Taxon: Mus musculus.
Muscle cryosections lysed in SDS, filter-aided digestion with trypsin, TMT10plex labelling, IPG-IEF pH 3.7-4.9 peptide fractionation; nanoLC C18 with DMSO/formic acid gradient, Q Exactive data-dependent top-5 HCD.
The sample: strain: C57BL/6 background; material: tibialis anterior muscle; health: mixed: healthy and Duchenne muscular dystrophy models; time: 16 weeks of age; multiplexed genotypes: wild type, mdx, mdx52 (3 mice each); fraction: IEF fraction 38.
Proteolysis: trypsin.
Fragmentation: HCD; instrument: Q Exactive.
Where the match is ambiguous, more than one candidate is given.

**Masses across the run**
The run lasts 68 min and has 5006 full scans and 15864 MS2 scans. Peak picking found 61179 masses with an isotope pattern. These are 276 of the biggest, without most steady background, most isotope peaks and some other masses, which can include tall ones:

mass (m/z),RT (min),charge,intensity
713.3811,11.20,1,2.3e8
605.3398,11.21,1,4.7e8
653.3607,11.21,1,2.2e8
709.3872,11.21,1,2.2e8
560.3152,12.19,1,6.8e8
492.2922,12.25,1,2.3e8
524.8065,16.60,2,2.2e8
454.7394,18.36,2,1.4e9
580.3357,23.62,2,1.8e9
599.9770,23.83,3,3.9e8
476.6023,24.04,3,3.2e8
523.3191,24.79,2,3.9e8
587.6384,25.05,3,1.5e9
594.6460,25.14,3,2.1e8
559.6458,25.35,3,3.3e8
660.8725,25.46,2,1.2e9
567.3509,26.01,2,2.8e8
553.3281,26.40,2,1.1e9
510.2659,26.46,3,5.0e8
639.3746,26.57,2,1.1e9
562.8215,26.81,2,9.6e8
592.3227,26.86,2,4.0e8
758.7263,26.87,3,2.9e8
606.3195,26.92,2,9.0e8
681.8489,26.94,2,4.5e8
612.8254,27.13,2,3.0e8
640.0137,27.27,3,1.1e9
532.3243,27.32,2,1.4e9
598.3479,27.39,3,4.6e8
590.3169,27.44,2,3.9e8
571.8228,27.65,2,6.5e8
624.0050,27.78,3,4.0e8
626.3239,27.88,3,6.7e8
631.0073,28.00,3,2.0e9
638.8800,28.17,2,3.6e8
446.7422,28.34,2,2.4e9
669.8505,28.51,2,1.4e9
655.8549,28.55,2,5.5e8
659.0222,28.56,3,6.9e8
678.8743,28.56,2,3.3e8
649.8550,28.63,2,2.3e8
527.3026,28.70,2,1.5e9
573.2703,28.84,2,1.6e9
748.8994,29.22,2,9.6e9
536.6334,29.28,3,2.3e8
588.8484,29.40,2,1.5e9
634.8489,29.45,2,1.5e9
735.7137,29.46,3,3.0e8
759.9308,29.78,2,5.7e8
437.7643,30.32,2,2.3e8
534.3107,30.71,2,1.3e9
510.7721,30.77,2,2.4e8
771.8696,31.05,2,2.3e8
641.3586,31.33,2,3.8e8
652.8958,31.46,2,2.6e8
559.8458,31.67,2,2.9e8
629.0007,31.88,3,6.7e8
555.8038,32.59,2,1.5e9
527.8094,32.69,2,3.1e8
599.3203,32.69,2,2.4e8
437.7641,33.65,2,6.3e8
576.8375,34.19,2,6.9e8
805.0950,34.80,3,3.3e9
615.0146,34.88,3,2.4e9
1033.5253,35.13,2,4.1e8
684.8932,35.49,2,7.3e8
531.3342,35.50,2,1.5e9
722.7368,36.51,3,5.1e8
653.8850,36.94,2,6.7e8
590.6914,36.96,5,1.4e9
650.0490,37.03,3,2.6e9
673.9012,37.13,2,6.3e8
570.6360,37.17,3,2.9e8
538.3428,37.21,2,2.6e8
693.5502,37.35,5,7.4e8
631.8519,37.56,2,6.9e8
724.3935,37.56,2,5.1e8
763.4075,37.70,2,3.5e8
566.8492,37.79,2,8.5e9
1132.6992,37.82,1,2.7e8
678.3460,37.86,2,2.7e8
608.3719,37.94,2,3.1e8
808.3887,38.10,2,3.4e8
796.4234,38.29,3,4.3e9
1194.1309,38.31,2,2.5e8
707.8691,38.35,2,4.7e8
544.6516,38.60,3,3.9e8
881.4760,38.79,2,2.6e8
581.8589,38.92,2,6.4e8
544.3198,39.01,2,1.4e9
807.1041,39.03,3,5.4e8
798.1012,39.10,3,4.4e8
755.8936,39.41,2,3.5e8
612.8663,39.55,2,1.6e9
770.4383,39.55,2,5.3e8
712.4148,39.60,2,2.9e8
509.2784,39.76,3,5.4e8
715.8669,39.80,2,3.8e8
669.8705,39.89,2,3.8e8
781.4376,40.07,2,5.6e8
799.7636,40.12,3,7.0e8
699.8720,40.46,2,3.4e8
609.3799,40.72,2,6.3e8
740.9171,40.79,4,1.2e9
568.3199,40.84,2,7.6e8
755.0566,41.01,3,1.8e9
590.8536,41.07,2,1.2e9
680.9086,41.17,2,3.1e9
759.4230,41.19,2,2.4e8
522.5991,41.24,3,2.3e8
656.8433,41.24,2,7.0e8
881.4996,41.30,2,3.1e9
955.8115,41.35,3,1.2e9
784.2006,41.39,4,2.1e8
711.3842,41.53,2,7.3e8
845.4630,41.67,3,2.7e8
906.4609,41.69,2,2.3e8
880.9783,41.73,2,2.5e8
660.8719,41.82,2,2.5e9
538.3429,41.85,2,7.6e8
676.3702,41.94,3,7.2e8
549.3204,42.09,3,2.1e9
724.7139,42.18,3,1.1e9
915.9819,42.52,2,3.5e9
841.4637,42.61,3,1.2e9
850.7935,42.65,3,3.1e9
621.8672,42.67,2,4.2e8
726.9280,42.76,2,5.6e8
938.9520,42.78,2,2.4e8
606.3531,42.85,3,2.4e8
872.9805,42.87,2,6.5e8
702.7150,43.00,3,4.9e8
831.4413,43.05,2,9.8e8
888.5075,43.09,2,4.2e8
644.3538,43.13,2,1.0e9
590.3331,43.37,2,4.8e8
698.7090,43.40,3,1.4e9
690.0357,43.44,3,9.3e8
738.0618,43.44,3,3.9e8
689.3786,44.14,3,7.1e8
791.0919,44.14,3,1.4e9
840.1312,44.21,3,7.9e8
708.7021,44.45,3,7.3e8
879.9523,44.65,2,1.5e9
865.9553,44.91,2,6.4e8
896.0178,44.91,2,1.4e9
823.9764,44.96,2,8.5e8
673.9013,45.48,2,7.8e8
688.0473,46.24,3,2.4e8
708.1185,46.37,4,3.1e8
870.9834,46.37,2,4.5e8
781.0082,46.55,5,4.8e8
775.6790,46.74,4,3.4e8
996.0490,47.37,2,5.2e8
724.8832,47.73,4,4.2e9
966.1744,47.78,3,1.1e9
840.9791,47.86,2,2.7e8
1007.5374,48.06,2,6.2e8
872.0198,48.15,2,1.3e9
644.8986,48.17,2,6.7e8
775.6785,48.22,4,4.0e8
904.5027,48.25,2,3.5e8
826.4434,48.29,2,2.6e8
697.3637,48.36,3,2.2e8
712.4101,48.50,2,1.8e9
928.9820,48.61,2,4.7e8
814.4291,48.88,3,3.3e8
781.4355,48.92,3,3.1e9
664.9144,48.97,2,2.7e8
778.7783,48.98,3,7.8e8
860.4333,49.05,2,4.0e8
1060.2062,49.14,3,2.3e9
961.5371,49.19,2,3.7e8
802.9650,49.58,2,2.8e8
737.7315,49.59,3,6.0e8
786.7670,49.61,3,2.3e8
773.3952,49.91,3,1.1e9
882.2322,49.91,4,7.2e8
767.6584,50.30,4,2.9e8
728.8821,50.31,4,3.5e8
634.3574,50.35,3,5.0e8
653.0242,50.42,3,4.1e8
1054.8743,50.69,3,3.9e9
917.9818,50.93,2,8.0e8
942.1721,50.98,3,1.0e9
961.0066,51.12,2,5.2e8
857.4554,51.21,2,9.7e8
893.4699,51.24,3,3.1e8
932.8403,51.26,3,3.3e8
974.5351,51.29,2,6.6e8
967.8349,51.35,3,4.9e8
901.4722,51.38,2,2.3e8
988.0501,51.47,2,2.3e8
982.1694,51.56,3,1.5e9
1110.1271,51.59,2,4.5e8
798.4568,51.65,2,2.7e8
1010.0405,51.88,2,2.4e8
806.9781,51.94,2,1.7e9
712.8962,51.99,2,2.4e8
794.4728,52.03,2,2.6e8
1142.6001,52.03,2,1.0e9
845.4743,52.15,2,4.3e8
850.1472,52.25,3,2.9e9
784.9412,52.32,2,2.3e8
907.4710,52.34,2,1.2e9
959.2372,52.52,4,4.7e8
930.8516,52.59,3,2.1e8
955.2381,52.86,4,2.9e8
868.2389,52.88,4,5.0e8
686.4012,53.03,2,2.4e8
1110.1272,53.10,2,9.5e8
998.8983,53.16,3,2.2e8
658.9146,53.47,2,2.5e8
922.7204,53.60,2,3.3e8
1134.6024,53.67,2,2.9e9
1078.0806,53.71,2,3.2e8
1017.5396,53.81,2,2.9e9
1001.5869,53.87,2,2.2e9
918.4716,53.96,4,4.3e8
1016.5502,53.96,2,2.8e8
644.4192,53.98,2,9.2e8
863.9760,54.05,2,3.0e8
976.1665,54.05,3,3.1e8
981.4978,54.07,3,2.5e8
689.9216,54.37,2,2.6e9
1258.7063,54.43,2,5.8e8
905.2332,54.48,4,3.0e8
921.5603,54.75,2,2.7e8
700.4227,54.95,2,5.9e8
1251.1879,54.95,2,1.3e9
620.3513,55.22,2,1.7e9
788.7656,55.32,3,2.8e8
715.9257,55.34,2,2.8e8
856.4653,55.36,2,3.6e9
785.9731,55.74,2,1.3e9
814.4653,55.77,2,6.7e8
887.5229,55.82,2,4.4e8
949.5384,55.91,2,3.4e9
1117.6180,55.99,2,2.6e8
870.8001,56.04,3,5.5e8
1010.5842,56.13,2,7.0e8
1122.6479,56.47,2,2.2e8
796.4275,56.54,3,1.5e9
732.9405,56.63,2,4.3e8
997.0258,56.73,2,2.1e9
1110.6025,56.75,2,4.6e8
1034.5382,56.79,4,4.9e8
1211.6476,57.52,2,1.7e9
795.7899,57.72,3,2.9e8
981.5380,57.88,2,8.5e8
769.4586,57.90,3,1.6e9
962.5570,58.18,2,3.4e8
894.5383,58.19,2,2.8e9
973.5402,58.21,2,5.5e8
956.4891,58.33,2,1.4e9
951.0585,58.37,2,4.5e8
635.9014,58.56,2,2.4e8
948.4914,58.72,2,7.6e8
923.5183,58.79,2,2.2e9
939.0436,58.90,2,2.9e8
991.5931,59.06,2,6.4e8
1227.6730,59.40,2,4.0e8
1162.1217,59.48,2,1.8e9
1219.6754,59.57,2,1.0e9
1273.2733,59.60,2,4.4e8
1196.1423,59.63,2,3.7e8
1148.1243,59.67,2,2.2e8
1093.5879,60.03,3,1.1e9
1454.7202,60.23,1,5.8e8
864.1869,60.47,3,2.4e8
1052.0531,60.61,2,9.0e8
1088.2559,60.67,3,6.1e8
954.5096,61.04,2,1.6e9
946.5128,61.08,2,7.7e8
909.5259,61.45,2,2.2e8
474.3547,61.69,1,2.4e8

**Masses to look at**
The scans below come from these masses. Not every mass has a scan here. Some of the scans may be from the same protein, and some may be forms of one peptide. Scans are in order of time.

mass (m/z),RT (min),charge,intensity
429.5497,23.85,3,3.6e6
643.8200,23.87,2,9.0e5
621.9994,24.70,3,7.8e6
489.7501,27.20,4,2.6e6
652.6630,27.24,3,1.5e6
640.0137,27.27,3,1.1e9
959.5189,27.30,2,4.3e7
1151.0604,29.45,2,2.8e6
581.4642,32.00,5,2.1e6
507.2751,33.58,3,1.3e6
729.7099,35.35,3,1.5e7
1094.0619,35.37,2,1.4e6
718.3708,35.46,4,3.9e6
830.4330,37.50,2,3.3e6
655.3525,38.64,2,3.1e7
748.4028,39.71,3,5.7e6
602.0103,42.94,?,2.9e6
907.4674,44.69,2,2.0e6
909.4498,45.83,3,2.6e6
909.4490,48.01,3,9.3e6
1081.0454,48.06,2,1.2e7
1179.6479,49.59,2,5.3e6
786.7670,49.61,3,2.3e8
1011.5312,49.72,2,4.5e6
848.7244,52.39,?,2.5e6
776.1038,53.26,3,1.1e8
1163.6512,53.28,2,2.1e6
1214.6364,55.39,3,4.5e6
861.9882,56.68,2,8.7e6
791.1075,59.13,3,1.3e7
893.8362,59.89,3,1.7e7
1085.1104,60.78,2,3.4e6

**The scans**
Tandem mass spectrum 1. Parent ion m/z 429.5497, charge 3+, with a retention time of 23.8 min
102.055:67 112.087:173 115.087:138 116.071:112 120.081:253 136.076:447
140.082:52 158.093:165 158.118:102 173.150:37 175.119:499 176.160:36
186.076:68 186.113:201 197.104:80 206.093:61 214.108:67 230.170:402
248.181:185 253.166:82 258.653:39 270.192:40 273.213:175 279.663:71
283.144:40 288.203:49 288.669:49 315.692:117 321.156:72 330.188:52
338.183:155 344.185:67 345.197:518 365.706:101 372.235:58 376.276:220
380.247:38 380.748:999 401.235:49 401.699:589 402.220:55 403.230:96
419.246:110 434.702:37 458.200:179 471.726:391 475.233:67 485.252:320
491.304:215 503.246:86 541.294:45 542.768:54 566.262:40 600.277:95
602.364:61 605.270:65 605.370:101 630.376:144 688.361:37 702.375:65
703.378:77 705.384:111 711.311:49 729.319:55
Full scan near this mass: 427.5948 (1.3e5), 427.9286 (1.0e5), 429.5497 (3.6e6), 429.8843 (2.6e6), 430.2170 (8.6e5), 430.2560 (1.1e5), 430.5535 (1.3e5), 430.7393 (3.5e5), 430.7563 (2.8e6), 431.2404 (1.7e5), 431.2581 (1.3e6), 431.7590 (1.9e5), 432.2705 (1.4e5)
Potential peptides:
1. (tmt)-N(deam)GREDFYR	99%
Fragment assignments:
102.055: immonium E
112.087: immonium R-NH3
120.081: immonium F
136.076: immonium Y
158.093: y1-NH3
175.119: y1
230.170: cleaved tag
279.663: b3++
321.156: y2-NH3
338.183: y2
344.185: b4++
345.197: b1
401.699: b5++
402.220: b2
434.702: y6-NH3++
458.200: int(GRED)
471.726: y7++
475.233: b6++
485.252: y3
541.294: b3-NH3
600.277: y4
711.311: y5-H2O
729.319: y5

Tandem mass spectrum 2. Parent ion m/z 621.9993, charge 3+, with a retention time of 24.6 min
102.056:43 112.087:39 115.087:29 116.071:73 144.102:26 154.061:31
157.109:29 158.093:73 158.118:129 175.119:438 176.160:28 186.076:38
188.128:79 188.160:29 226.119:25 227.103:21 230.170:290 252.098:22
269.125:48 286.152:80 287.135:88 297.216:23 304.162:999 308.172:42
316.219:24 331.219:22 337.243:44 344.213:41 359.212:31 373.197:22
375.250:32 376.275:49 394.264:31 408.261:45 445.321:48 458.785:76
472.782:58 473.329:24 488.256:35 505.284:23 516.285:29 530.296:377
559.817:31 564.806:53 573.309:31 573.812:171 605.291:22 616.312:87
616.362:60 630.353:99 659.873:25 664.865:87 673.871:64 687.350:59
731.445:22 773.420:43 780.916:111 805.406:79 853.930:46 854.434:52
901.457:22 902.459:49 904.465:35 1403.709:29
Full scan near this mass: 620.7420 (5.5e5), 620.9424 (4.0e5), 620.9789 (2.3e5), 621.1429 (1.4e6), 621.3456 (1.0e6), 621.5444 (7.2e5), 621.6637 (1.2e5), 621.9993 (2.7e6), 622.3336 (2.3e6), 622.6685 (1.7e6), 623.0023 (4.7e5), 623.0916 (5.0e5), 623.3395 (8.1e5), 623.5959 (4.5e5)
Potential peptides:
1. (tmt)-NK(tmt)NEDSLSVDER	99%
Fragment assignments:
102.056: immonium E
112.087: immonium R-NH3
157.109: y1-H2O
158.093: y1-NH3
175.119: y1
230.170: cleaved tag
286.152: y2-H2O
287.135: y2-NH3
304.162: y2
316.219: a1
344.213: b1
408.261: b3++
472.782: b4++
530.296: b5++
564.806: b6-H2O++
573.812: b6++
605.291: y5
630.353: b7++
664.865: b8-H2O++
673.871: b8++
780.916: b10++
805.406: y7

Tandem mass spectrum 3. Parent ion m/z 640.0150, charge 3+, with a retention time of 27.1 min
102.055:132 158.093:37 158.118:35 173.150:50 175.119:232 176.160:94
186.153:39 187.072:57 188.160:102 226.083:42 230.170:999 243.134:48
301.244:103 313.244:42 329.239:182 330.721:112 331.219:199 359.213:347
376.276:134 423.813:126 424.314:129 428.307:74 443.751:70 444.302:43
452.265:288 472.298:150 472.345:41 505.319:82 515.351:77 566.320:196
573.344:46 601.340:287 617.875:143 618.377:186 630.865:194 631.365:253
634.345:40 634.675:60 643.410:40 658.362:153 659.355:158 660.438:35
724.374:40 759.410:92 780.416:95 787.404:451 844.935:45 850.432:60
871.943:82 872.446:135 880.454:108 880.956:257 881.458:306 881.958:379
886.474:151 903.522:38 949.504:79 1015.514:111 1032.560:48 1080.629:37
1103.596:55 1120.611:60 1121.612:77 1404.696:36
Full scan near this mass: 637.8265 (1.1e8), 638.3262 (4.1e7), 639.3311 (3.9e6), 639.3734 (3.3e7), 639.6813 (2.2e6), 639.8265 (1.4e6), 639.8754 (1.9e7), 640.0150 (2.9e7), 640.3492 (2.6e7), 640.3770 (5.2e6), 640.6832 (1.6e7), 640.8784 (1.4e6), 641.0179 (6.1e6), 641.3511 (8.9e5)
Potential peptides:
1. (tmt)-ELEGEVENEQK(tmt)R	99%
Fragment assignments:
102.055: immonium E
158.093: y1-NH3
175.119: y1
187.072: int(EG)
230.170: cleaved tag
243.134: int(LE)
330.721: y3++
331.219: a1
359.213: b1
443.751: y5-NH3++
444.302: a2
452.265: y5++
472.298: b2
515.351: y2-NH3
566.320: y7++
573.344: a3
601.340: b3
634.345: parent-NH3+++
634.675: parent-NH3+++ isotope
643.410: y3-NH3
658.362: b4
659.355: y9++
660.438: y3
759.410: a5
780.416: y11++
787.404: b5
886.474: b6
903.522: y5
1015.514: b7
1032.560: y6

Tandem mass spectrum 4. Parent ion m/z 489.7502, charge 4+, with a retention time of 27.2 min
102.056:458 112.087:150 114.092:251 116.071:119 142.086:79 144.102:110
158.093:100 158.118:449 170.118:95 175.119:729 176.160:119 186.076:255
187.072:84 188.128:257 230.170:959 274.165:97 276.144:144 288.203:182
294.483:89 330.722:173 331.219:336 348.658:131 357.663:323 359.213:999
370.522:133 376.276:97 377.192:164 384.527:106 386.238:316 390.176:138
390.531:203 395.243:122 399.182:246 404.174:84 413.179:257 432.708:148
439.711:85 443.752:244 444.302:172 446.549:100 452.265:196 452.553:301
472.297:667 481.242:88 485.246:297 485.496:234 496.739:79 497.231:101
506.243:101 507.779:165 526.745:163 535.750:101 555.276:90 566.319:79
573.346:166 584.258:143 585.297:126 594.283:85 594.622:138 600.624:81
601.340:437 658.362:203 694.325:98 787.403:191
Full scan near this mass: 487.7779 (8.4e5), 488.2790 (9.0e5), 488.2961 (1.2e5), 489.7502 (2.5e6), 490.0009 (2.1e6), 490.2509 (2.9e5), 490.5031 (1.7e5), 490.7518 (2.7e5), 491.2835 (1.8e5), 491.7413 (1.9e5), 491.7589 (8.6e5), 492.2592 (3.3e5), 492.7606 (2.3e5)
Relative to scan 3, the neutral mass is about 37.95 Da heavier. Recurring here: that scan's b1, b2, b3, b4, b5, y1, y3++ and y5++. Moved by the same mass, divided by the ion's charge: that scan's y7++ to 585.297.
Potential peptides:
1. (tmt)-ELEGEVENEQK(tmt)R with a calcium ion in place of two protons (+37.947 Da) (unlocalised)	90%
Fragment assignments:
102.056: immonium E
112.087: immonium R-NH3
158.093: y1-NH3
175.119: y1
187.072: int(EG)
230.170: cleaved tag
330.722: y3++
331.219: a1
359.213: b1
386.238: y4-H2O++
390.531: y7+++
395.243: y4++
443.752: y5-NH3++
444.302: a2
452.265: y5++
452.553: y9+++
472.297: b2
485.246: parent-H2O++++
485.496: parent-NH3++++
573.346: a3
585.297: y7++
601.340: b3
658.362: b4
787.403: b5

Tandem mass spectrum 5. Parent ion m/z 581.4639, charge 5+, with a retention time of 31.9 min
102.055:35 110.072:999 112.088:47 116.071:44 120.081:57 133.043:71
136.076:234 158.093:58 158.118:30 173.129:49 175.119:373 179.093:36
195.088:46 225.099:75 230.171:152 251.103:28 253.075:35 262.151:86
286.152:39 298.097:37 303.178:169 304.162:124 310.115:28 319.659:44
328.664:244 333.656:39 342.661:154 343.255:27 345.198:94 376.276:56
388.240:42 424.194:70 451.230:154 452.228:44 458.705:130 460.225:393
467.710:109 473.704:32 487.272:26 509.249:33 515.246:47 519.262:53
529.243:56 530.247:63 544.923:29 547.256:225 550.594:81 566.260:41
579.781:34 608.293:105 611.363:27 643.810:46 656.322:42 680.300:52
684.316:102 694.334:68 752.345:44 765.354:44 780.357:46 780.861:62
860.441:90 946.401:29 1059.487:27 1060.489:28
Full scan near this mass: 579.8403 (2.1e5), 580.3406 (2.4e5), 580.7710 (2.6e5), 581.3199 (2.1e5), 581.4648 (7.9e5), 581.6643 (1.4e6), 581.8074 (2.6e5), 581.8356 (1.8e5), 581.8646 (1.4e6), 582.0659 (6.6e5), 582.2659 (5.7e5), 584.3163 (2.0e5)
Potential peptides: unknown

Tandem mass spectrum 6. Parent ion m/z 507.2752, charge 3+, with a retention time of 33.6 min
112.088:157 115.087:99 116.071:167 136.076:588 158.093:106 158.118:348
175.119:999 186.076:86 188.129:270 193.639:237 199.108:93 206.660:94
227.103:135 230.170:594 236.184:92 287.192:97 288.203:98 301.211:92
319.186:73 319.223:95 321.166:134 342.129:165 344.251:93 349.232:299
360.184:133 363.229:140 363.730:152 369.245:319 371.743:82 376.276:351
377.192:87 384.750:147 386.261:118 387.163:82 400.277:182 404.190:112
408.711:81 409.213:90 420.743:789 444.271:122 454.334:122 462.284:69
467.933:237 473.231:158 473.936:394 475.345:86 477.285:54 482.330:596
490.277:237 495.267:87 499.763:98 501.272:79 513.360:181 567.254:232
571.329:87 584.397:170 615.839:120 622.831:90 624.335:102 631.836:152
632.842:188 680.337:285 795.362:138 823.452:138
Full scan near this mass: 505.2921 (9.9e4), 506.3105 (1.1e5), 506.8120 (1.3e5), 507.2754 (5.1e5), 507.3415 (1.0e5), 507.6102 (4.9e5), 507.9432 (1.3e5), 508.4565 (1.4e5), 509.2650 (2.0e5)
Potential peptides:
1. (tmt)-RLPEDLYNDR	99%
Fragment assignments:
112.088: immonium R-NH3
136.076: immonium Y
158.093: y1-NH3
175.119: y1
193.639: b1++
230.170: cleaved tag
342.129: int(PED)
363.229: b4++
387.163: y3-NH3
404.190: y3
420.743: b5++
477.285: b6++
482.330: b2-NH3
501.272: parent-H2O+++
567.254: y4
615.839: b8++
680.337: y5
795.362: y6
823.452: b5-NH3

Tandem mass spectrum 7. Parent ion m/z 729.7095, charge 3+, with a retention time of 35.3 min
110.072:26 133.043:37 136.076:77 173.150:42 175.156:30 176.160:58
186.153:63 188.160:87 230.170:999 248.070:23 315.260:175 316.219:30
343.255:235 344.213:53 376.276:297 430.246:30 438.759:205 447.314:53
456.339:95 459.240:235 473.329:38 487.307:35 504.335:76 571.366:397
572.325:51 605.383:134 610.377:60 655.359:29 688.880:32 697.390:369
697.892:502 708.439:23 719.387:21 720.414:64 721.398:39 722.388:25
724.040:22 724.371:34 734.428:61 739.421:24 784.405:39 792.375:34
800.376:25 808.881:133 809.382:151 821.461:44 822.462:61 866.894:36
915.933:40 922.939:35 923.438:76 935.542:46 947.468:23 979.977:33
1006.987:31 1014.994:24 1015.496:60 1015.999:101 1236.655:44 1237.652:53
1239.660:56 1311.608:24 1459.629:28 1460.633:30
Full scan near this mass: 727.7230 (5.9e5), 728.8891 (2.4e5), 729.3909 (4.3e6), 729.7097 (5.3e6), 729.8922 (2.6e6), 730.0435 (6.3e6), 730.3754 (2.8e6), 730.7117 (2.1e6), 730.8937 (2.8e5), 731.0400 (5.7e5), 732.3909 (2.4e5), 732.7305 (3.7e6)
Potential peptides:
1. (tmt)-ILDYSC(cam)SQDRDTQK(tmt)	99%
Fragment assignments:
133.043: immonium C(cam)
136.076: immonium Y
230.170: cleaved tag
315.260: a1
343.255: b1
376.276: y1
430.246: y5-NH3++
438.759: y5++
456.339: b2
487.307: y2-NH3
504.335: y2
571.366: b3
605.383: y3
720.414: y4
724.040: parent-NH3+++
724.371: parent-NH3+++ isotope
734.428: b4
808.881: y11++
809.382: y11++ isotope
821.461: b5
922.939: y13++
923.438: y13++ isotope
1311.608: b9

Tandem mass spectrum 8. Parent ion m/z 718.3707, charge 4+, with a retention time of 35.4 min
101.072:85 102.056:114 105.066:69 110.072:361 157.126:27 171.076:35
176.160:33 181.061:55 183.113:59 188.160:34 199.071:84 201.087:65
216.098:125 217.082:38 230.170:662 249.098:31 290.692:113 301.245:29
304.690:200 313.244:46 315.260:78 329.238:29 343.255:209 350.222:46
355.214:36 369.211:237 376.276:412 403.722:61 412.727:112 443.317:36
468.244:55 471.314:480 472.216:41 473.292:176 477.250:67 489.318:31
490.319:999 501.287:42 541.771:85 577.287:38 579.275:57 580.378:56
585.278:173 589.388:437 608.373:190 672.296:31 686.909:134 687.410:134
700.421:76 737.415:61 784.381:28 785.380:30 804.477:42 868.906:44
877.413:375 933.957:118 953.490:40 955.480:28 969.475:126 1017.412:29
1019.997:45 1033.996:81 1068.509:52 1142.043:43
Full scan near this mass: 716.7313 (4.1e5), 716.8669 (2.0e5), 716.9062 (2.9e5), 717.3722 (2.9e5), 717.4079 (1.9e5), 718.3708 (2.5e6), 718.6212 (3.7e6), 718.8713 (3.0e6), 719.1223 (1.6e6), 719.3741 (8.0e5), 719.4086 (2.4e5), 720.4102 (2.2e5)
Potential peptides:
1. (tmt)-IQHESEEAEERADIAESQVNK(tmt)	75%
2. something unlisted	25%
Fragment assignments:
101.072: immonium Q
102.056: immonium E
110.072: immonium H
199.071: int(ES-H2O)
201.087: int(EA)
216.098: int(SQ)
217.082: int(ES)
230.170: cleaved tag
304.690: b3++
315.260: a1
343.255: b1
369.211: b4++
376.276: y1
403.722: b5-H2O++
412.727: b5++
443.317: a2
468.244: b6-H2O++
471.314: b2
472.216: int(ERAD)
473.292: y2-NH3
477.250: b6++
490.319: y2
541.771: b7++
577.287: b8++
580.378: a3
585.278: b13+++
589.388: y3
608.373: b3
700.421: y4-NH3
737.415: b4
784.381: b11++
804.477: y5
868.906: b13-NH3++
877.413: b13++
933.957: b14++
953.490: b6
969.475: b15++
1033.996: b16++
1068.509: b17-H2O++

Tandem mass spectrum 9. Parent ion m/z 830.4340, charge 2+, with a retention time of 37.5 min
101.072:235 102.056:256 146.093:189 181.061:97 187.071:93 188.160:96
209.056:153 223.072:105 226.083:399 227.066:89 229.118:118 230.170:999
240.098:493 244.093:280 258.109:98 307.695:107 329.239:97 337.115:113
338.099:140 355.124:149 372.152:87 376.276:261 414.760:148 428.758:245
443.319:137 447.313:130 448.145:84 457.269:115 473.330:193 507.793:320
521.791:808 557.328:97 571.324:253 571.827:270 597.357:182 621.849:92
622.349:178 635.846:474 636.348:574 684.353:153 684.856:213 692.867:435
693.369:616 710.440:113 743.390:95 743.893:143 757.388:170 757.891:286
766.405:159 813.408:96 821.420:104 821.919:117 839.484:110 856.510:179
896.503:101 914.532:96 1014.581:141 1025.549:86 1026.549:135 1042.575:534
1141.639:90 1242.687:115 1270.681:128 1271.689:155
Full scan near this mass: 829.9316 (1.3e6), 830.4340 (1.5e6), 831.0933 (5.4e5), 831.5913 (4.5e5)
Potential peptides:
1. (tmt)-VRELEGEVENEQ	90%
Fragment assignments:
101.072: immonium Q
102.056: immonium E
230.170: cleaved tag
258.109: y2-H2O
329.239: b1
372.152: y3-H2O
457.269: b6++
521.791: b7++
571.324: b8++
571.827: b8++ isotope
597.357: b3-NH3
635.846: b9++
636.348: b9++ isotope
684.353: b10-NH3++
684.856: b10-NH3++ isotope
692.867: b10++
693.369: b10++ isotope
710.440: b4-NH3
757.388: b11++
757.891: b11++ isotope
821.420: parent-H2O++
821.919: parent-H2O++ isotope
839.484: b5-NH3
856.510: b5
896.503: b6-NH3
1014.581: a7
1025.549: b7-NH3
1042.575: b7
1141.639: b8
1242.687: a9
1270.681: b9
1271.689: b9 isotope

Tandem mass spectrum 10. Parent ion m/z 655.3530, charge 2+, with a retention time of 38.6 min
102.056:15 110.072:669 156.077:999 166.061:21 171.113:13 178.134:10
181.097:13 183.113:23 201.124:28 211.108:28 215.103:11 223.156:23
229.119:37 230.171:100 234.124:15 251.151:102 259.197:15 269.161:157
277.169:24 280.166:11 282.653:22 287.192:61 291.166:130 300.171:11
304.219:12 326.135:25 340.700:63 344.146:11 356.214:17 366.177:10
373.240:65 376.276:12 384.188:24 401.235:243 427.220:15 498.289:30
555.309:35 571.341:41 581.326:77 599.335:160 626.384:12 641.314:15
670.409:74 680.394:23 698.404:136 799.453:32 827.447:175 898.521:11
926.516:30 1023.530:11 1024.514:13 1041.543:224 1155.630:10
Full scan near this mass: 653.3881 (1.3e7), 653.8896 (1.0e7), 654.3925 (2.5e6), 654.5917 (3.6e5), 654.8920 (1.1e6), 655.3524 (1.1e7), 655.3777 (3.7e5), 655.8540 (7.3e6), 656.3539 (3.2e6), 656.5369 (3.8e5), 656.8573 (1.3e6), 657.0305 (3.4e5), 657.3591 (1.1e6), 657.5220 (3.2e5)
Potential peptides:
1. (tmt)-GNPTVEVDLH	99%
Fragment assignments:
102.056: immonium E
110.072: immonium H
156.077: y1
183.113: int(TV-H2O)
201.124: int(TV)
211.108: int(VE-H2O)
215.103: int(VD)
229.119: int(VE)
230.171: cleaved tag
251.151: y2-H2O
259.197: a1
269.161: y2
287.192: b1
326.135: int(EVD-H2O)
344.146: int(EVD)
366.177: y3-H2O
373.240: a2
384.188: y3
401.235: b2
427.220: int(PTVE)
498.289: b3
571.341: a4
581.326: b4-H2O
599.335: b4
641.314: int(PTVEVD)
670.409: a5
680.394: b5-H2O
698.404: b5
799.453: a6
827.447: b6
898.521: a7
926.516: b7
1024.514: b8-NH3
1041.543: b8

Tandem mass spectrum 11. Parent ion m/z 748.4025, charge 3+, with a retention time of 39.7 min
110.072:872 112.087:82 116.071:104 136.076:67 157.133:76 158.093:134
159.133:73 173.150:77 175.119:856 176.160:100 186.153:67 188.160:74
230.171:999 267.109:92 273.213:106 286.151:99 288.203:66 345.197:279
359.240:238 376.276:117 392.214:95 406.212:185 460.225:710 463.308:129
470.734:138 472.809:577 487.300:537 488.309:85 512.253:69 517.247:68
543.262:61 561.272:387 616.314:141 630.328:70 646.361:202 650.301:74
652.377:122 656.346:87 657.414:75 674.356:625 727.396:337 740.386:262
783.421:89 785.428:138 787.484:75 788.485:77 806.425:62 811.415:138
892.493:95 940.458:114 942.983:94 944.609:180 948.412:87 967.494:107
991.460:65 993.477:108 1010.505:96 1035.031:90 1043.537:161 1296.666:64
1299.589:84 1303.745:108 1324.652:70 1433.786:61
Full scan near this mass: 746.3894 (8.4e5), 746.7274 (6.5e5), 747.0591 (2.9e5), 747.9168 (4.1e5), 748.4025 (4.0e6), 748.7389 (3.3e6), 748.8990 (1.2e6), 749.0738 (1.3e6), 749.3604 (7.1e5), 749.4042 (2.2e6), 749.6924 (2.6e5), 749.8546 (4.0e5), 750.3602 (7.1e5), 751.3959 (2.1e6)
Potential peptides:
1. (tmt)-DDTLHETE(me)DVK(tmt)EAIR	70%
2. (tmt)-DDTLHETED(me)VK(tmt)EAIR	20%
The site of the modification is ambiguous.
Fragment assignments, assuming the first:
110.072: immonium H
112.087: immonium R-NH3
158.093: y1-NH3
175.119: y1
230.171: cleaved tag
267.109: int(HE)
288.203: y2
345.197: b1
359.240: y3
406.212: b5++
460.225: b2
470.734: b6++
472.809: y6++
512.253: b7-H2O++
543.262: b3-H2O
561.272: b3
646.361: a4
650.301: b9++
652.377: y9++
656.346: b4-H2O
657.414: int(VK(tmt)EA)
674.356: b4
783.421: a5
785.428: y11++
811.415: b5
892.493: y13++
940.458: b6
942.983: b12++
944.609: y6
1299.589: b9
1303.745: y9

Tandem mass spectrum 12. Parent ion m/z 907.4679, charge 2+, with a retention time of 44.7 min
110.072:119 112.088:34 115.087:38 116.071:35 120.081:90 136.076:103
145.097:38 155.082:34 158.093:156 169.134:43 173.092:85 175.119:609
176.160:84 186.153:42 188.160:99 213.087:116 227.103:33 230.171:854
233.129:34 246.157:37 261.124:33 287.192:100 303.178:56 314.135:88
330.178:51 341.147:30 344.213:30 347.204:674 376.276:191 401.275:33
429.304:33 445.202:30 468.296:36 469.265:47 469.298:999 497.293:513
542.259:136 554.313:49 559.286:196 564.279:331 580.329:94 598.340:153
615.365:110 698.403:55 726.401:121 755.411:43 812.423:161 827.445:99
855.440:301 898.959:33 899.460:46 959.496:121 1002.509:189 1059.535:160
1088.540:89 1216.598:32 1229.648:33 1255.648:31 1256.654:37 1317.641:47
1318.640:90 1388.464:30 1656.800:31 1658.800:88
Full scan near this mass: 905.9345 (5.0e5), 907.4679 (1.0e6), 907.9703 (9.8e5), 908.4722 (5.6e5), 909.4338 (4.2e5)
Potential peptides:
1. (tmt)-N(-nh3)AVTQEFGPVPDTAR	45%
2. something unlisted	55%
Fragment assignments:
112.088: immonium R-NH3
120.081: immonium F
145.097: int(TA-CO)
155.082: int(GP)
158.093: y1-NH3
173.092: int(TA)
175.119: y1
213.087: int(PD)
230.171: cleaved tag
246.157: y2
314.135: int(PDT)
330.178: y3-NH3
347.204: y3
445.202: y4-NH3
469.298: a3
497.293: b3
542.259: y5-NH3
559.286: y5
580.329: b4-H2O
598.340: b4
698.403: a5
726.401: b5
755.411: y7
812.423: y8
827.445: a6
855.440: b6
898.959: parent-NH3++
899.460: parent-NH3++ isotope
959.496: y9
1002.509: b7
1059.535: b8
1088.540: y10
1216.598: y11
1255.648: b10
1256.654: b10 isotope
1317.641: y12

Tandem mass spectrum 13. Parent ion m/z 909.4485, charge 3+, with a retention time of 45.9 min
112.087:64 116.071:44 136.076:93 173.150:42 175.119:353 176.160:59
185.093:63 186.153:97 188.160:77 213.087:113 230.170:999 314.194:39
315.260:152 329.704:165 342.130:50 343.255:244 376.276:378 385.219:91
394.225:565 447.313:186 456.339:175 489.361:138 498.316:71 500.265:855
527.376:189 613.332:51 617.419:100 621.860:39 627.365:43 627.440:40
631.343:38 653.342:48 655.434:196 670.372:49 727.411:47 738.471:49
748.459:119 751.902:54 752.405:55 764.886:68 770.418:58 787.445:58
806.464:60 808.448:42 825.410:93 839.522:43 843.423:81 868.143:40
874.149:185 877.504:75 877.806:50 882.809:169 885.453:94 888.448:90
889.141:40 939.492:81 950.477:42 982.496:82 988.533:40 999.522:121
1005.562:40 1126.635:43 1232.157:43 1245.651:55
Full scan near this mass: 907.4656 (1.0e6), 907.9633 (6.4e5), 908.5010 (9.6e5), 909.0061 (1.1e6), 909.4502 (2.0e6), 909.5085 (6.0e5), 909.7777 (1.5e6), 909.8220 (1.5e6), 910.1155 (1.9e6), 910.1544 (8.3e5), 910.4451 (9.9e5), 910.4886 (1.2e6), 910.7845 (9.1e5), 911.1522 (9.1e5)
Potential peptides:
1. (tmt)-ILAQM(ox)TGTEYMQDPDE(me)EALRR	15%
2. (tmt)-ILAQM(ox)TGTEYMQDPDEE(me)ALRR	15%
3. (tmt)-ILAQMTGTEYM(ox)QDPDEE(me)ALRR	5%
4. something unlisted	65%
The site of the modification is ambiguous.
Fragment assignments, assuming the first:
112.087: immonium R-NH3
136.076: immonium Y
175.119: y1
185.093: int(DP-CO)
213.087: int(DP)
230.170: cleaved tag
314.194: y2-NH3
315.260: a1
343.255: b1
385.219: y6-H2O++
394.225: y6++
456.339: b2
498.316: y4-NH3
500.265: y8++
527.376: b3
627.440: a4
655.434: b4
738.471: b5-CH4SO
770.418: y6-NH3
787.445: y6
839.522: b6-CH4SO
982.496: y8-NH3
999.522: y8
1126.635: b9-CH4SO

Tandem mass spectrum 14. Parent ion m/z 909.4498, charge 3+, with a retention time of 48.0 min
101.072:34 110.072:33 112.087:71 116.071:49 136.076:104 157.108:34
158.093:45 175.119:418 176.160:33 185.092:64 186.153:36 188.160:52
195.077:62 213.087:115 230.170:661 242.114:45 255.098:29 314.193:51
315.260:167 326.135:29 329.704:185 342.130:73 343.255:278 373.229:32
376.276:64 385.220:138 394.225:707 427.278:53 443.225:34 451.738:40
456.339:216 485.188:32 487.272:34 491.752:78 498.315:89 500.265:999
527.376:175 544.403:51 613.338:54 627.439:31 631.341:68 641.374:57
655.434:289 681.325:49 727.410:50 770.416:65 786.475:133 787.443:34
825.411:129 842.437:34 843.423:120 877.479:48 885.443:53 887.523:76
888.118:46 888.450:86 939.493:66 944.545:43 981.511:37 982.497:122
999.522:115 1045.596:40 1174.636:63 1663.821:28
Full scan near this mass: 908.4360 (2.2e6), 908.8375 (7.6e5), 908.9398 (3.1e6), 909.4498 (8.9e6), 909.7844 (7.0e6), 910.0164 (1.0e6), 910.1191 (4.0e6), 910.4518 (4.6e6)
Potential peptides:
1. (tmt)-ILAQMTGTEYM(ox)QDPDEE(me)ALRR	85%
2. something unlisted	15%
Fragment assignments:
101.072: immonium Q
112.087: immonium R-NH3
136.076: immonium Y
157.108: y1-H2O
158.093: y1-NH3
175.119: y1
185.092: int(DP-CO)
213.087: int(DP)
230.170: cleaved tag
314.193: y2-NH3
315.260: a1
329.704: y5++
342.130: int(PDE)
343.255: b1
385.220: y6-H2O++
394.225: y6++
427.278: y3-NH3
443.225: y7-NH3++
451.738: y7++
456.339: b2
485.188: int(PDEE(me))
491.752: y8-NH3++
498.315: y4-NH3
500.265: y8++
527.376: b3
627.439: a4
641.374: y5-NH3
655.434: b4
770.416: y6-NH3
786.475: b5
787.443: y6
885.443: y7-NH3
887.523: b6
888.118: parent-CH4SO+++
888.450: parent-CH4SO+++ isotope
944.545: b7
981.511: y8-H2O
982.497: y8-NH3
999.522: y8
1045.596: b8
1174.636: b9
1663.821: b13-CH4SO

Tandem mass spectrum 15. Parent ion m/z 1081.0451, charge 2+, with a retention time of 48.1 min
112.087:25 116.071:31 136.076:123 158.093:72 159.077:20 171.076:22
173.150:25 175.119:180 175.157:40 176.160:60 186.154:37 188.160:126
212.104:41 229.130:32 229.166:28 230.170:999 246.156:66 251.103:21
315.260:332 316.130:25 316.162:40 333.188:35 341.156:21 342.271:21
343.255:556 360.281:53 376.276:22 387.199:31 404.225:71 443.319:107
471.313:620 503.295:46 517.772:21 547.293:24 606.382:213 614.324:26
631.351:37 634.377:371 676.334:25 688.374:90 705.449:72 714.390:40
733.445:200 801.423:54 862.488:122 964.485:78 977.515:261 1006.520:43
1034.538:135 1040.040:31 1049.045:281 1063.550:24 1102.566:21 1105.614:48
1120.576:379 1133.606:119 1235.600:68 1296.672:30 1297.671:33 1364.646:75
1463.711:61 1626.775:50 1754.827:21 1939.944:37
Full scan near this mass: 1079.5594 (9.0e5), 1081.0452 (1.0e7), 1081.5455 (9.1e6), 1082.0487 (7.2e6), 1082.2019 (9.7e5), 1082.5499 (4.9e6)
Potential peptides:
1. (tmt)-LQYVEDGVYSM(ox)QVASAR	99%
Fragment assignments:
112.087: immonium R-NH3
136.076: immonium Y
158.093: y1-NH3
159.077: int(AS)
175.119: y1
229.130: y2-NH3
230.170: cleaved tag
246.156: y2
251.103: int(YS)
315.260: a1
316.162: y3-NH3
333.188: y3
343.255: b1
387.199: y4-NH3
404.225: y4
443.319: a2
471.313: b2
503.295: y5
606.382: a3
614.324: y6-NH3
631.351: y6
634.377: b3
705.449: a4
714.390: y7-CH4SO
733.445: b4
801.423: y8-CH4SO
862.488: b5
964.485: y9-CH4SO
977.515: b6
1034.538: b7
1049.045: parent-CH4SO++
1063.550: y10-CH4SO
1105.614: a8
1120.576: y11-CH4SO
1133.606: b8
1235.600: y12-CH4SO
1296.672: b9
1297.671: b9 isotope
1364.646: y13-CH4SO
1463.711: y14-CH4SO
1626.775: y15-CH4SO
1754.827: y16-CH4SO

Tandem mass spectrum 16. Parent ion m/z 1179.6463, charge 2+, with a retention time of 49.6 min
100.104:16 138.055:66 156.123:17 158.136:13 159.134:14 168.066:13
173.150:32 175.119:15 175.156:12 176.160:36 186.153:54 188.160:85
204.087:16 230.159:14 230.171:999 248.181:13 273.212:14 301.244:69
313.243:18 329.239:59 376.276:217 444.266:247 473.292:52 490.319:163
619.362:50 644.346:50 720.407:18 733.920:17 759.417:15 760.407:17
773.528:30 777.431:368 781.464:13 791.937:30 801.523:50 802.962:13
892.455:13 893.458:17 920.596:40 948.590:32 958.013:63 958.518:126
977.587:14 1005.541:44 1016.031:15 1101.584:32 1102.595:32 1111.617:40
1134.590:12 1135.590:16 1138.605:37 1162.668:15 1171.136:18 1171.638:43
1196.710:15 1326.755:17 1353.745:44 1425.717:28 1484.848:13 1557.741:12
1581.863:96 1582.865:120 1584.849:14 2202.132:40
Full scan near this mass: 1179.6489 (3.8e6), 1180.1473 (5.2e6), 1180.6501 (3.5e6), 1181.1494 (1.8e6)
Potential peptides:
1. (tmt)-VDK(tmt)FM(diox)IELDGTENK(tmt)	90%
Fragment assignments:
230.171: cleaved tag
301.244: a1
329.239: b1
376.276: y1
444.266: b2
473.292: y2-NH3
490.319: y2
619.362: y3
720.407: y4
733.920: b8++
759.417: y5-H2O
760.407: y5-NH3
773.528: a3
777.431: y5
801.523: b3
892.455: y6
920.596: a4
948.590: b4
958.013: y12++
958.518: y12++ isotope
1005.541: y7
1111.617: b5
1134.590: y8
1135.590: y8 isotope
1171.136: parent-NH3++
1171.638: parent-NH3++ isotope
1353.745: b7
1581.863: b9
1582.865: b9 isotope

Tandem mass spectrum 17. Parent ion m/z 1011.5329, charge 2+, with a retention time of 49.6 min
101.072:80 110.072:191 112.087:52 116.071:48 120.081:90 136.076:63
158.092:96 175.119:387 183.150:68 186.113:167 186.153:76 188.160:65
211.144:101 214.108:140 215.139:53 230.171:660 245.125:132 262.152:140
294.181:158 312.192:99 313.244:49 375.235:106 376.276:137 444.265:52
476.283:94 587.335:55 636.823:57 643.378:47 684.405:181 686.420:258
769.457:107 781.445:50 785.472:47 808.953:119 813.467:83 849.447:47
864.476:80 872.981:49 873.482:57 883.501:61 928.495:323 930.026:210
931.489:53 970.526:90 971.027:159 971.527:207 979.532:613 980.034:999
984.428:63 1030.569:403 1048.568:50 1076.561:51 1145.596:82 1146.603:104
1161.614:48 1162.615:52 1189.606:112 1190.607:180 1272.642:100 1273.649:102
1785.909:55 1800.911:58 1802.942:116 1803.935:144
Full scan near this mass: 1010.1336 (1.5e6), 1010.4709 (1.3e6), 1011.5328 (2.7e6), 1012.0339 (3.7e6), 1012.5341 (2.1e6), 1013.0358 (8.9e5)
Potential peptides:
1. (tmt)-LQGGK(succ)DFNM(ox)PLTISR	85%
2. something unlisted	15%
Fragment assignments:
101.072: immonium Q
112.087: immonium R-NH3
120.081: immonium F
158.092: y1-NH3
175.119: y1
230.171: cleaved tag
245.125: y2-NH3
262.152: y2
294.181: int(PLT-H2O)
312.192: int(PLT)
375.235: y3
476.283: y4
686.420: y6
769.457: y7-CH4SO
785.472: a5
813.467: b5
883.501: y8-CH4SO
928.495: b6
979.532: parent-CH4SO++
980.034: parent-CH4SO++ isotope
1030.569: y9-CH4SO
1076.561: y9-H2O
1145.596: y10-CH4SO
1146.603: y10-CH4SO isotope
1161.614: a8
1162.615: a8 isotope
1189.606: b8
1272.642: b9-CH4SO
1273.649: b9-CH4SO isotope

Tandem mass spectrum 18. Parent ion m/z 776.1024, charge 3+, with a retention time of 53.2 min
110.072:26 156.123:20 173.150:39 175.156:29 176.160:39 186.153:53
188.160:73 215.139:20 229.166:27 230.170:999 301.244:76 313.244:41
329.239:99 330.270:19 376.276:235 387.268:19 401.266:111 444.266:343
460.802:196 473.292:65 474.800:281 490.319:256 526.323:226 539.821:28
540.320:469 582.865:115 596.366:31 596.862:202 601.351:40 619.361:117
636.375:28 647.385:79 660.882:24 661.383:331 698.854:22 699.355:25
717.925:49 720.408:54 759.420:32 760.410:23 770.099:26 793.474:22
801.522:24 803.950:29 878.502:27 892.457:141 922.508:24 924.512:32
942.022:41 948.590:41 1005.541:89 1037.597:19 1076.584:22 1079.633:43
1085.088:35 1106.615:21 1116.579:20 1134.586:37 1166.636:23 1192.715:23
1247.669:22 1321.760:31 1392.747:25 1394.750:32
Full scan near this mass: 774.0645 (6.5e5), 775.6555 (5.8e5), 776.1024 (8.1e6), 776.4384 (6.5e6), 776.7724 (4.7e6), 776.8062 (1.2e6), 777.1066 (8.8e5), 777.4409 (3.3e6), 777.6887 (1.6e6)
Compared with scan 16, this peptide measures about 31.99 Da lighter. Shared peaks include that scan's b4, y1, y2, y3, y4, y6, y7 and y8. Shifted by that mass, divided by the ion's charge: that scan's b5 to 1079.633, b7 to 1321.760, b8++ to 717.925, y12++ to 942.022.
Potential peptides:
1. (tmt)-VDK(tmt)FMIELDGTENK(tmt)	99%
Fragment assignments:
230.170: cleaved tag
301.244: a1
329.239: b1
376.276: y1
401.266: b3++
444.266: b2
473.292: y2-NH3
474.800: b4++
490.319: y2
540.320: b5++
596.862: b6++
601.351: y3-H2O
619.361: y3
636.375: int(K(tmt)FM)
661.383: b7++
717.925: b8++
720.408: y4
759.420: y5-H2O
760.410: y5-NH3
770.099: parent-H2O+++
801.522: b3
803.950: b10++
892.457: y6
942.022: y12++
948.590: b4
1005.541: y7
1079.633: b5
1116.579: y8-H2O
1134.586: y8
1192.715: b6
1247.669: y9
1321.760: b7

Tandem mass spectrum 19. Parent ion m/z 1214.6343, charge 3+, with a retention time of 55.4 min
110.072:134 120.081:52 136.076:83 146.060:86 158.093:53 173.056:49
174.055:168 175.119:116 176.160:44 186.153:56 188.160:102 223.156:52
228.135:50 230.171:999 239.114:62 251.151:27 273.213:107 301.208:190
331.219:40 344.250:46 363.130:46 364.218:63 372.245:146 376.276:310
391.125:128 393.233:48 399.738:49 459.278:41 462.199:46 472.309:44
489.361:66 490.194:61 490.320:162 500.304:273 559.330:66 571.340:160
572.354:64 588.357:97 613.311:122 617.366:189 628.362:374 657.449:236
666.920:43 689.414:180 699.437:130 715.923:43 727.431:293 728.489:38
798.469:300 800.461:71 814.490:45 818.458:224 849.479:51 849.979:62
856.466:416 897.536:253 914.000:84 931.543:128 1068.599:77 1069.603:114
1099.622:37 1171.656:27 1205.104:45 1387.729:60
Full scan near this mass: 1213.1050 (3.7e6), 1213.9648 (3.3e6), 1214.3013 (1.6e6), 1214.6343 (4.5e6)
Potential peptides:
1. (tmt)-AQSQLSQGDLVVAIDGVNTDTMTHLEAQNK(tmt)	60%
2. something unlisted	40%
Fragment assignments:
110.072: immonium H
230.171: cleaved tag
273.213: a1
301.208: b1
376.276: y1
472.309: y2-H2O
490.320: y2
689.414: y4
818.458: y5
931.543: y6
1068.599: y7

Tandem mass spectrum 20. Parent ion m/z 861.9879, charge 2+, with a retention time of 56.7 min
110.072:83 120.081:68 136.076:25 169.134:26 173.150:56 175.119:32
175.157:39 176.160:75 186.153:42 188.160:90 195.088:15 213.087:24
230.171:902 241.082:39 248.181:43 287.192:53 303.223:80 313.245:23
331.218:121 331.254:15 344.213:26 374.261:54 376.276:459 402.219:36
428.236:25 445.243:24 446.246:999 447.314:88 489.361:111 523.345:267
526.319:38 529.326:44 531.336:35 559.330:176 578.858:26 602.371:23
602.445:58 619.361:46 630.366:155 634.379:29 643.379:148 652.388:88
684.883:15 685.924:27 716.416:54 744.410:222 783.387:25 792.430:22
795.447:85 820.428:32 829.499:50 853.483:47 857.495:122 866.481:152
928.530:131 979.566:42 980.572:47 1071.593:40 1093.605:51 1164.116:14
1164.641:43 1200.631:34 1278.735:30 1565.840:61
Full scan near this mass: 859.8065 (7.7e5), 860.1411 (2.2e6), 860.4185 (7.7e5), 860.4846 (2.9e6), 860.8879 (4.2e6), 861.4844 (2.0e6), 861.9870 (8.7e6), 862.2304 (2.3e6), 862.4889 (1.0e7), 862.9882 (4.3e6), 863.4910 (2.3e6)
Potential peptides:
1. (tmt)-TDIANLAE(me)EFK(tmt)	90%
Fragment assignments:
120.081: immonium F
230.171: cleaved tag
303.223: a1
331.218: b1
376.276: y1
428.236: b2-H2O
446.246: b2
523.345: y2
531.336: a3
559.330: b3
602.371: a4
630.366: b4
634.379: y3-H2O
652.388: y3
716.416: a5
744.410: b5
795.447: y4
829.499: a6
853.483: parent-NH3++
857.495: b6
866.481: y5
928.530: b7
979.566: y6
980.572: y6 isotope
1071.593: b8
1093.605: y7
1164.641: y8
1200.631: b9

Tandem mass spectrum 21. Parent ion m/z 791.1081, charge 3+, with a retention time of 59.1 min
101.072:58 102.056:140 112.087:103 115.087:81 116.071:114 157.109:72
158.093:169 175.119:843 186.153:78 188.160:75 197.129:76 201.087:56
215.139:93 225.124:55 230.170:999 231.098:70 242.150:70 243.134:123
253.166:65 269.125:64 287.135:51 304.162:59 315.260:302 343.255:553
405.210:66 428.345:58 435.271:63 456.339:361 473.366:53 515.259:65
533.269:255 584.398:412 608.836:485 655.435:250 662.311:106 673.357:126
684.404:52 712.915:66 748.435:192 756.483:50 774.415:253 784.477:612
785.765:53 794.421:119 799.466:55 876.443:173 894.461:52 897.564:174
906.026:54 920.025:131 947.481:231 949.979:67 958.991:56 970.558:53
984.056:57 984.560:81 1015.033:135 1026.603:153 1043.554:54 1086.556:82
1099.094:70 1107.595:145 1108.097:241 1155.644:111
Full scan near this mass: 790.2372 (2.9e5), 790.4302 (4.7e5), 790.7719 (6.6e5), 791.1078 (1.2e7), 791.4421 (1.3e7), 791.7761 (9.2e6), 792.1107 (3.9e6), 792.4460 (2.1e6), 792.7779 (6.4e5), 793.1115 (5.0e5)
Potential peptides:
1. (tmt)-LLQAEIEELRATLEQTER	99%
Fragment assignments:
101.072: immonium Q
102.056: immonium E
112.087: immonium R-NH3
157.109: y1-H2O
158.093: y1-NH3
175.119: y1
197.129: int(TL-H2O)
201.087: int(AE)
215.139: int(TL)
225.124: int(EI-H2O)
230.170: cleaved tag
231.098: int(TE)
242.150: int(LQ)
243.134: int(EI)
287.135: y2-NH3
304.162: y2
315.260: a1
343.255: b1
405.210: y3
428.345: a2
456.339: b2
515.259: y4-H2O
533.269: y4
584.398: b3
608.836: y10++
655.435: b4
662.311: y5
673.357: y11++
712.915: b10++
748.435: b11++
756.483: a5
784.477: b5
794.421: y13++
876.443: y7
894.461: y15++
897.564: b6
920.025: b14++
947.481: y8
949.979: y16-NH3++
984.056: b15++
984.560: b15++ isotope
1015.033: y17++
1026.603: b7
1086.556: y9-NH3
1099.094: b17++
1155.644: b8

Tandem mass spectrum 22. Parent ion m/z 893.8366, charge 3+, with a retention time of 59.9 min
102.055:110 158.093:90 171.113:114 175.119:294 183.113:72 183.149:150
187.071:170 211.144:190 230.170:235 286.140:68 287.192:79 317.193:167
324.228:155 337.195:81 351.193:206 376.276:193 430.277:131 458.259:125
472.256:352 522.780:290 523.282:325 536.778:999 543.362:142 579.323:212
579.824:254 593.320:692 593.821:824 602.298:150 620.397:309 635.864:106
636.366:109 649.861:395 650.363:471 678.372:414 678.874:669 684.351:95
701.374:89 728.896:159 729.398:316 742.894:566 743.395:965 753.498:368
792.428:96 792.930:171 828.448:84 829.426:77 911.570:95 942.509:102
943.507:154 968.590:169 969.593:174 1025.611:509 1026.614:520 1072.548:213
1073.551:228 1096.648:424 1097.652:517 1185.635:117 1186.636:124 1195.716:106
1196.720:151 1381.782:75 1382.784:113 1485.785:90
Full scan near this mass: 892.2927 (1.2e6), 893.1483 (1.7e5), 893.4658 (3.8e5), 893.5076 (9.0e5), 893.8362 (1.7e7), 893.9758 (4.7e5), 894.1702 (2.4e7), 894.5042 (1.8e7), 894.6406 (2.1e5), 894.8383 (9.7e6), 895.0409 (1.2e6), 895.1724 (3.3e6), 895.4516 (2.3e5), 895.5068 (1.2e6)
Potential peptides:
1. (tmt)-GREELEELLGEVAGGGTPLLIAAR	99%
Fragment assignments:
102.055: immonium E
158.093: y1-NH3
171.113: int(LG)
175.119: y1
183.149: int(PL-CO)
187.071: int(GE)
211.144: int(PL)
230.170: cleaved tag
286.140: int(GEV)
287.192: b1
317.193: y3
324.228: int(PLL)
351.193: b4++
430.277: y4
472.256: b6++
536.778: b7++
543.362: y5
593.320: b8++
593.821: b8++ isotope
649.861: b9++
650.363: b9++ isotope
678.372: b10++
678.874: b10++ isotope
684.351: b4-NH3
701.374: b4
742.894: b11++
743.395: b11++ isotope
753.498: y7
792.428: b12++
792.930: b12++ isotope
911.570: y9
943.507: b6
968.590: y10
969.593: y10 isotope
1025.611: y11
1026.614: y11 isotope
1072.548: b7
1073.551: b7 isotope
1096.648: y12
1097.652: y12 isotope
1185.635: b8
1186.636: b8 isotope
1195.716: y13
1196.720: y13 isotope
1381.782: y15
1382.784: y15 isotope
Likely co-fragmented peptide: (tmt)-AGEDVQLLIPFK(tmt)/2 at m/z 894.54, with y1 376.276, b4 602.298, y3 620.397, b6 829.426, b7 942.509

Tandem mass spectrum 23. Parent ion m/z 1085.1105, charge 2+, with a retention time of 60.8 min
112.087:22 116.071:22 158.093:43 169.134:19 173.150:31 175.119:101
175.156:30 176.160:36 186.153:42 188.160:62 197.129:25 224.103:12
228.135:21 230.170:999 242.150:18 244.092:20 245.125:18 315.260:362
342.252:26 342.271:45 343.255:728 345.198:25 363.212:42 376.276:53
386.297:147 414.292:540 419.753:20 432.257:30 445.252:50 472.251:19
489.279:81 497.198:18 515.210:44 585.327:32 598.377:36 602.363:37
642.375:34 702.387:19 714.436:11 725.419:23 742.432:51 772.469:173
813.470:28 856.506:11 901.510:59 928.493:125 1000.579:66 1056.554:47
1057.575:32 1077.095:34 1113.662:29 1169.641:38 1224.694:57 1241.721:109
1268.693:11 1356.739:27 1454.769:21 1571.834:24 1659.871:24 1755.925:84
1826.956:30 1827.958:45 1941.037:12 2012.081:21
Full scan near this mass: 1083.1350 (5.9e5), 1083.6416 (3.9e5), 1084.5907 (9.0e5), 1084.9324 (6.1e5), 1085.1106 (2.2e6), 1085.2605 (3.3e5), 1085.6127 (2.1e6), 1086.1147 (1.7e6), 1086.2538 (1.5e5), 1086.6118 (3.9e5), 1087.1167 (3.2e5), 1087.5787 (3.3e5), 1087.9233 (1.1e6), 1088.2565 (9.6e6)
Potential peptides:
1. (tmt)-LAPSGSADQLVEGLLGGLSR	99%
Fragment assignments:
112.087: immonium R-NH3
158.093: y1-NH3
175.119: y1
228.135: int(LGG)
230.170: cleaved tag
242.150: int(QL)
244.092: int(DQ)
245.125: y2-NH3
315.260: a1
343.255: b1
386.297: a2
414.292: b2
432.257: y4
472.251: y5-NH3
489.279: y5
515.210: int(PSGSAD)
598.377: b4
602.363: y6
714.436: a6
742.432: b6
772.469: y8
813.470: b7
901.510: y9
928.493: b8
1000.579: y10
1056.554: b9
1113.662: y11
1169.641: b10
1224.694: y12-NH3
1241.721: y12
1356.739: y13
1454.769: b13
1571.834: y16
1755.925: y18
1826.956: y19
1827.958: y19 isotope
Likely co-fragmented peptide: (tmt)-AQNVTLEAILQNATSDNPVVQLSAVQAAR/3 at m/z 1084.26, with y4 445.252, b4 642.375, y7 702.387, b6 856.506

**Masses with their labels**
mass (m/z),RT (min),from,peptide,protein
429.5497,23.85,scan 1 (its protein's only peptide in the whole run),(tmt)-N(deam)GREDFYR,Tnc (rests on one peptide)
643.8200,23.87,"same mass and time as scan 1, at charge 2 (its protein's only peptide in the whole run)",(tmt)-N(deam)GREDFYR,Tnc (rests on one peptide)
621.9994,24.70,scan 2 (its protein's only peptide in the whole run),(tmt)-NK(tmt)NEDSLSVDER,C6 (rests on one peptide)
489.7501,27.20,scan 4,(tmt)-ELEGEVENEQK(tmt)R + a calcium ion in place of two protons (+37.947 Da) (site open),Myh1 (or a close relative)
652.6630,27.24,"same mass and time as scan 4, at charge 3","(tmt)-ELEGEVENEQK(tmt)R plus a calcium ion in place of two protons (+37.947 Da), site not determined",Myh1 (or a close relative)
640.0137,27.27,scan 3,(tmt)-ELEGEVENEQK(tmt)R,Myh1 (or a close relative)
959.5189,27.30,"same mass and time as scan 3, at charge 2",(tmt)-ELEGEVENEQK(tmt)R,Myh1 (or a close relative)
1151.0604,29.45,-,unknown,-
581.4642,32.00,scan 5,unknown,-
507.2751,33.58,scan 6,(tmt)-RLPEDLYNDR,Uqcrb
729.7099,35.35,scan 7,(tmt)-ILDYSC(cam)SQDRDTQK(tmt),Usp9x (or a close relative)
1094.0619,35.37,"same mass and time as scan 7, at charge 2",(tmt)-ILDYSC(cam)SQDRDTQK(tmt),Usp9x (or a close relative)
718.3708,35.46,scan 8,(tmt)-IQHESEEAEERADIAESQVNK(tmt) (uncertain),-
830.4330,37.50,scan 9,(tmt)-VRELEGEVENEQ,Myh1 (or a close relative)
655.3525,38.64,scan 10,(tmt)-GNPTVEVDLH,Eno3
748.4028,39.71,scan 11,(tmt)-DDTLHETE(me)DVK(tmt)EAIR (site uncertain),Uqcrb
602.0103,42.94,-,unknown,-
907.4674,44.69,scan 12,(tmt)-N(-nh3)AVTQEFGPVPDTAR (only a guess),"Aco2, if the peptide is right"
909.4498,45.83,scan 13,(tmt)-ILAQM(ox)TGTEYMQDPDE(me)EALRR (only a guess),"Ldb3, if the peptide is right"
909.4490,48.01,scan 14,(tmt)-ILAQMTGTEYM(ox)QDPDEE(me)ALRR,Ldb3
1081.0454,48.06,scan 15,(tmt)-LQYVEDGVYSM(ox)QVASAR,Ckap4
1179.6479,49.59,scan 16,(tmt)-VDK(tmt)FM(diox)IELDGTENK(tmt),Eno3
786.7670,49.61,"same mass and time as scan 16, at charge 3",(tmt)-VDK(tmt)FM(diox)IELDGTENK(tmt),Eno3
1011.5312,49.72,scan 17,(tmt)-LQGGK(succ)DFNM(ox)PLTISR,Ldb3
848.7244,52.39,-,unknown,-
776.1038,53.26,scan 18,(tmt)-VDK(tmt)FMIELDGTENK(tmt),Eno3
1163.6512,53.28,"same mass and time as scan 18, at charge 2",(tmt)-VDK(tmt)FMIELDGTENK(tmt),Eno3
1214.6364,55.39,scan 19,(tmt)-AQSQLSQGDLVVAIDGVNTDTMTHLEAQNK(tmt) (uncertain),"Ldb3, if the peptide is right"
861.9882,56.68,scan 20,(tmt)-TDIANLAE(me)EFK(tmt),Aco2
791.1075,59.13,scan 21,(tmt)-LLQAEIEELRATLEQTER,Myh1 (or a close relative)
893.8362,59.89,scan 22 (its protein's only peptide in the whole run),(tmt)-GREELEELLGEVAGGGTPLLIAAR,Fem1aa (or a close relative) (rests on one peptide)
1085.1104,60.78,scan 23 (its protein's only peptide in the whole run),(tmt)-LAPSGSADQLVEGLLGGLSR,Pigv (rests on one peptide)

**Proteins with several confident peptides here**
- Scans 3, 4, 9 and 21: 3 peptides of Myosin-1 (Myh1, Q5SX40). These scans cover residues 1687-1704 and 1826-1839 of its 1942 residues. Each could also come from a close relative.
- Scans 6 and 11: 2 peptides of Cytochrome b-c1 complex subunit 7 (Uqcrb, Q9D855). These scans cover residues 35-59 of its 111 residues.
- Scans 10, 16 and 18: 2 peptides of Beta-enolase (Eno3, P21550). These scans cover residues 16-25 and 90-103 of its 434 residues.
- Scans 14 and 17: 2 peptides of LIM domain-binding protein 3 (Ldb3, Q9JKS4). These scans cover residues 17-31 and 274-294 of its 723 residues. Scans 13 and 19 may belong here too.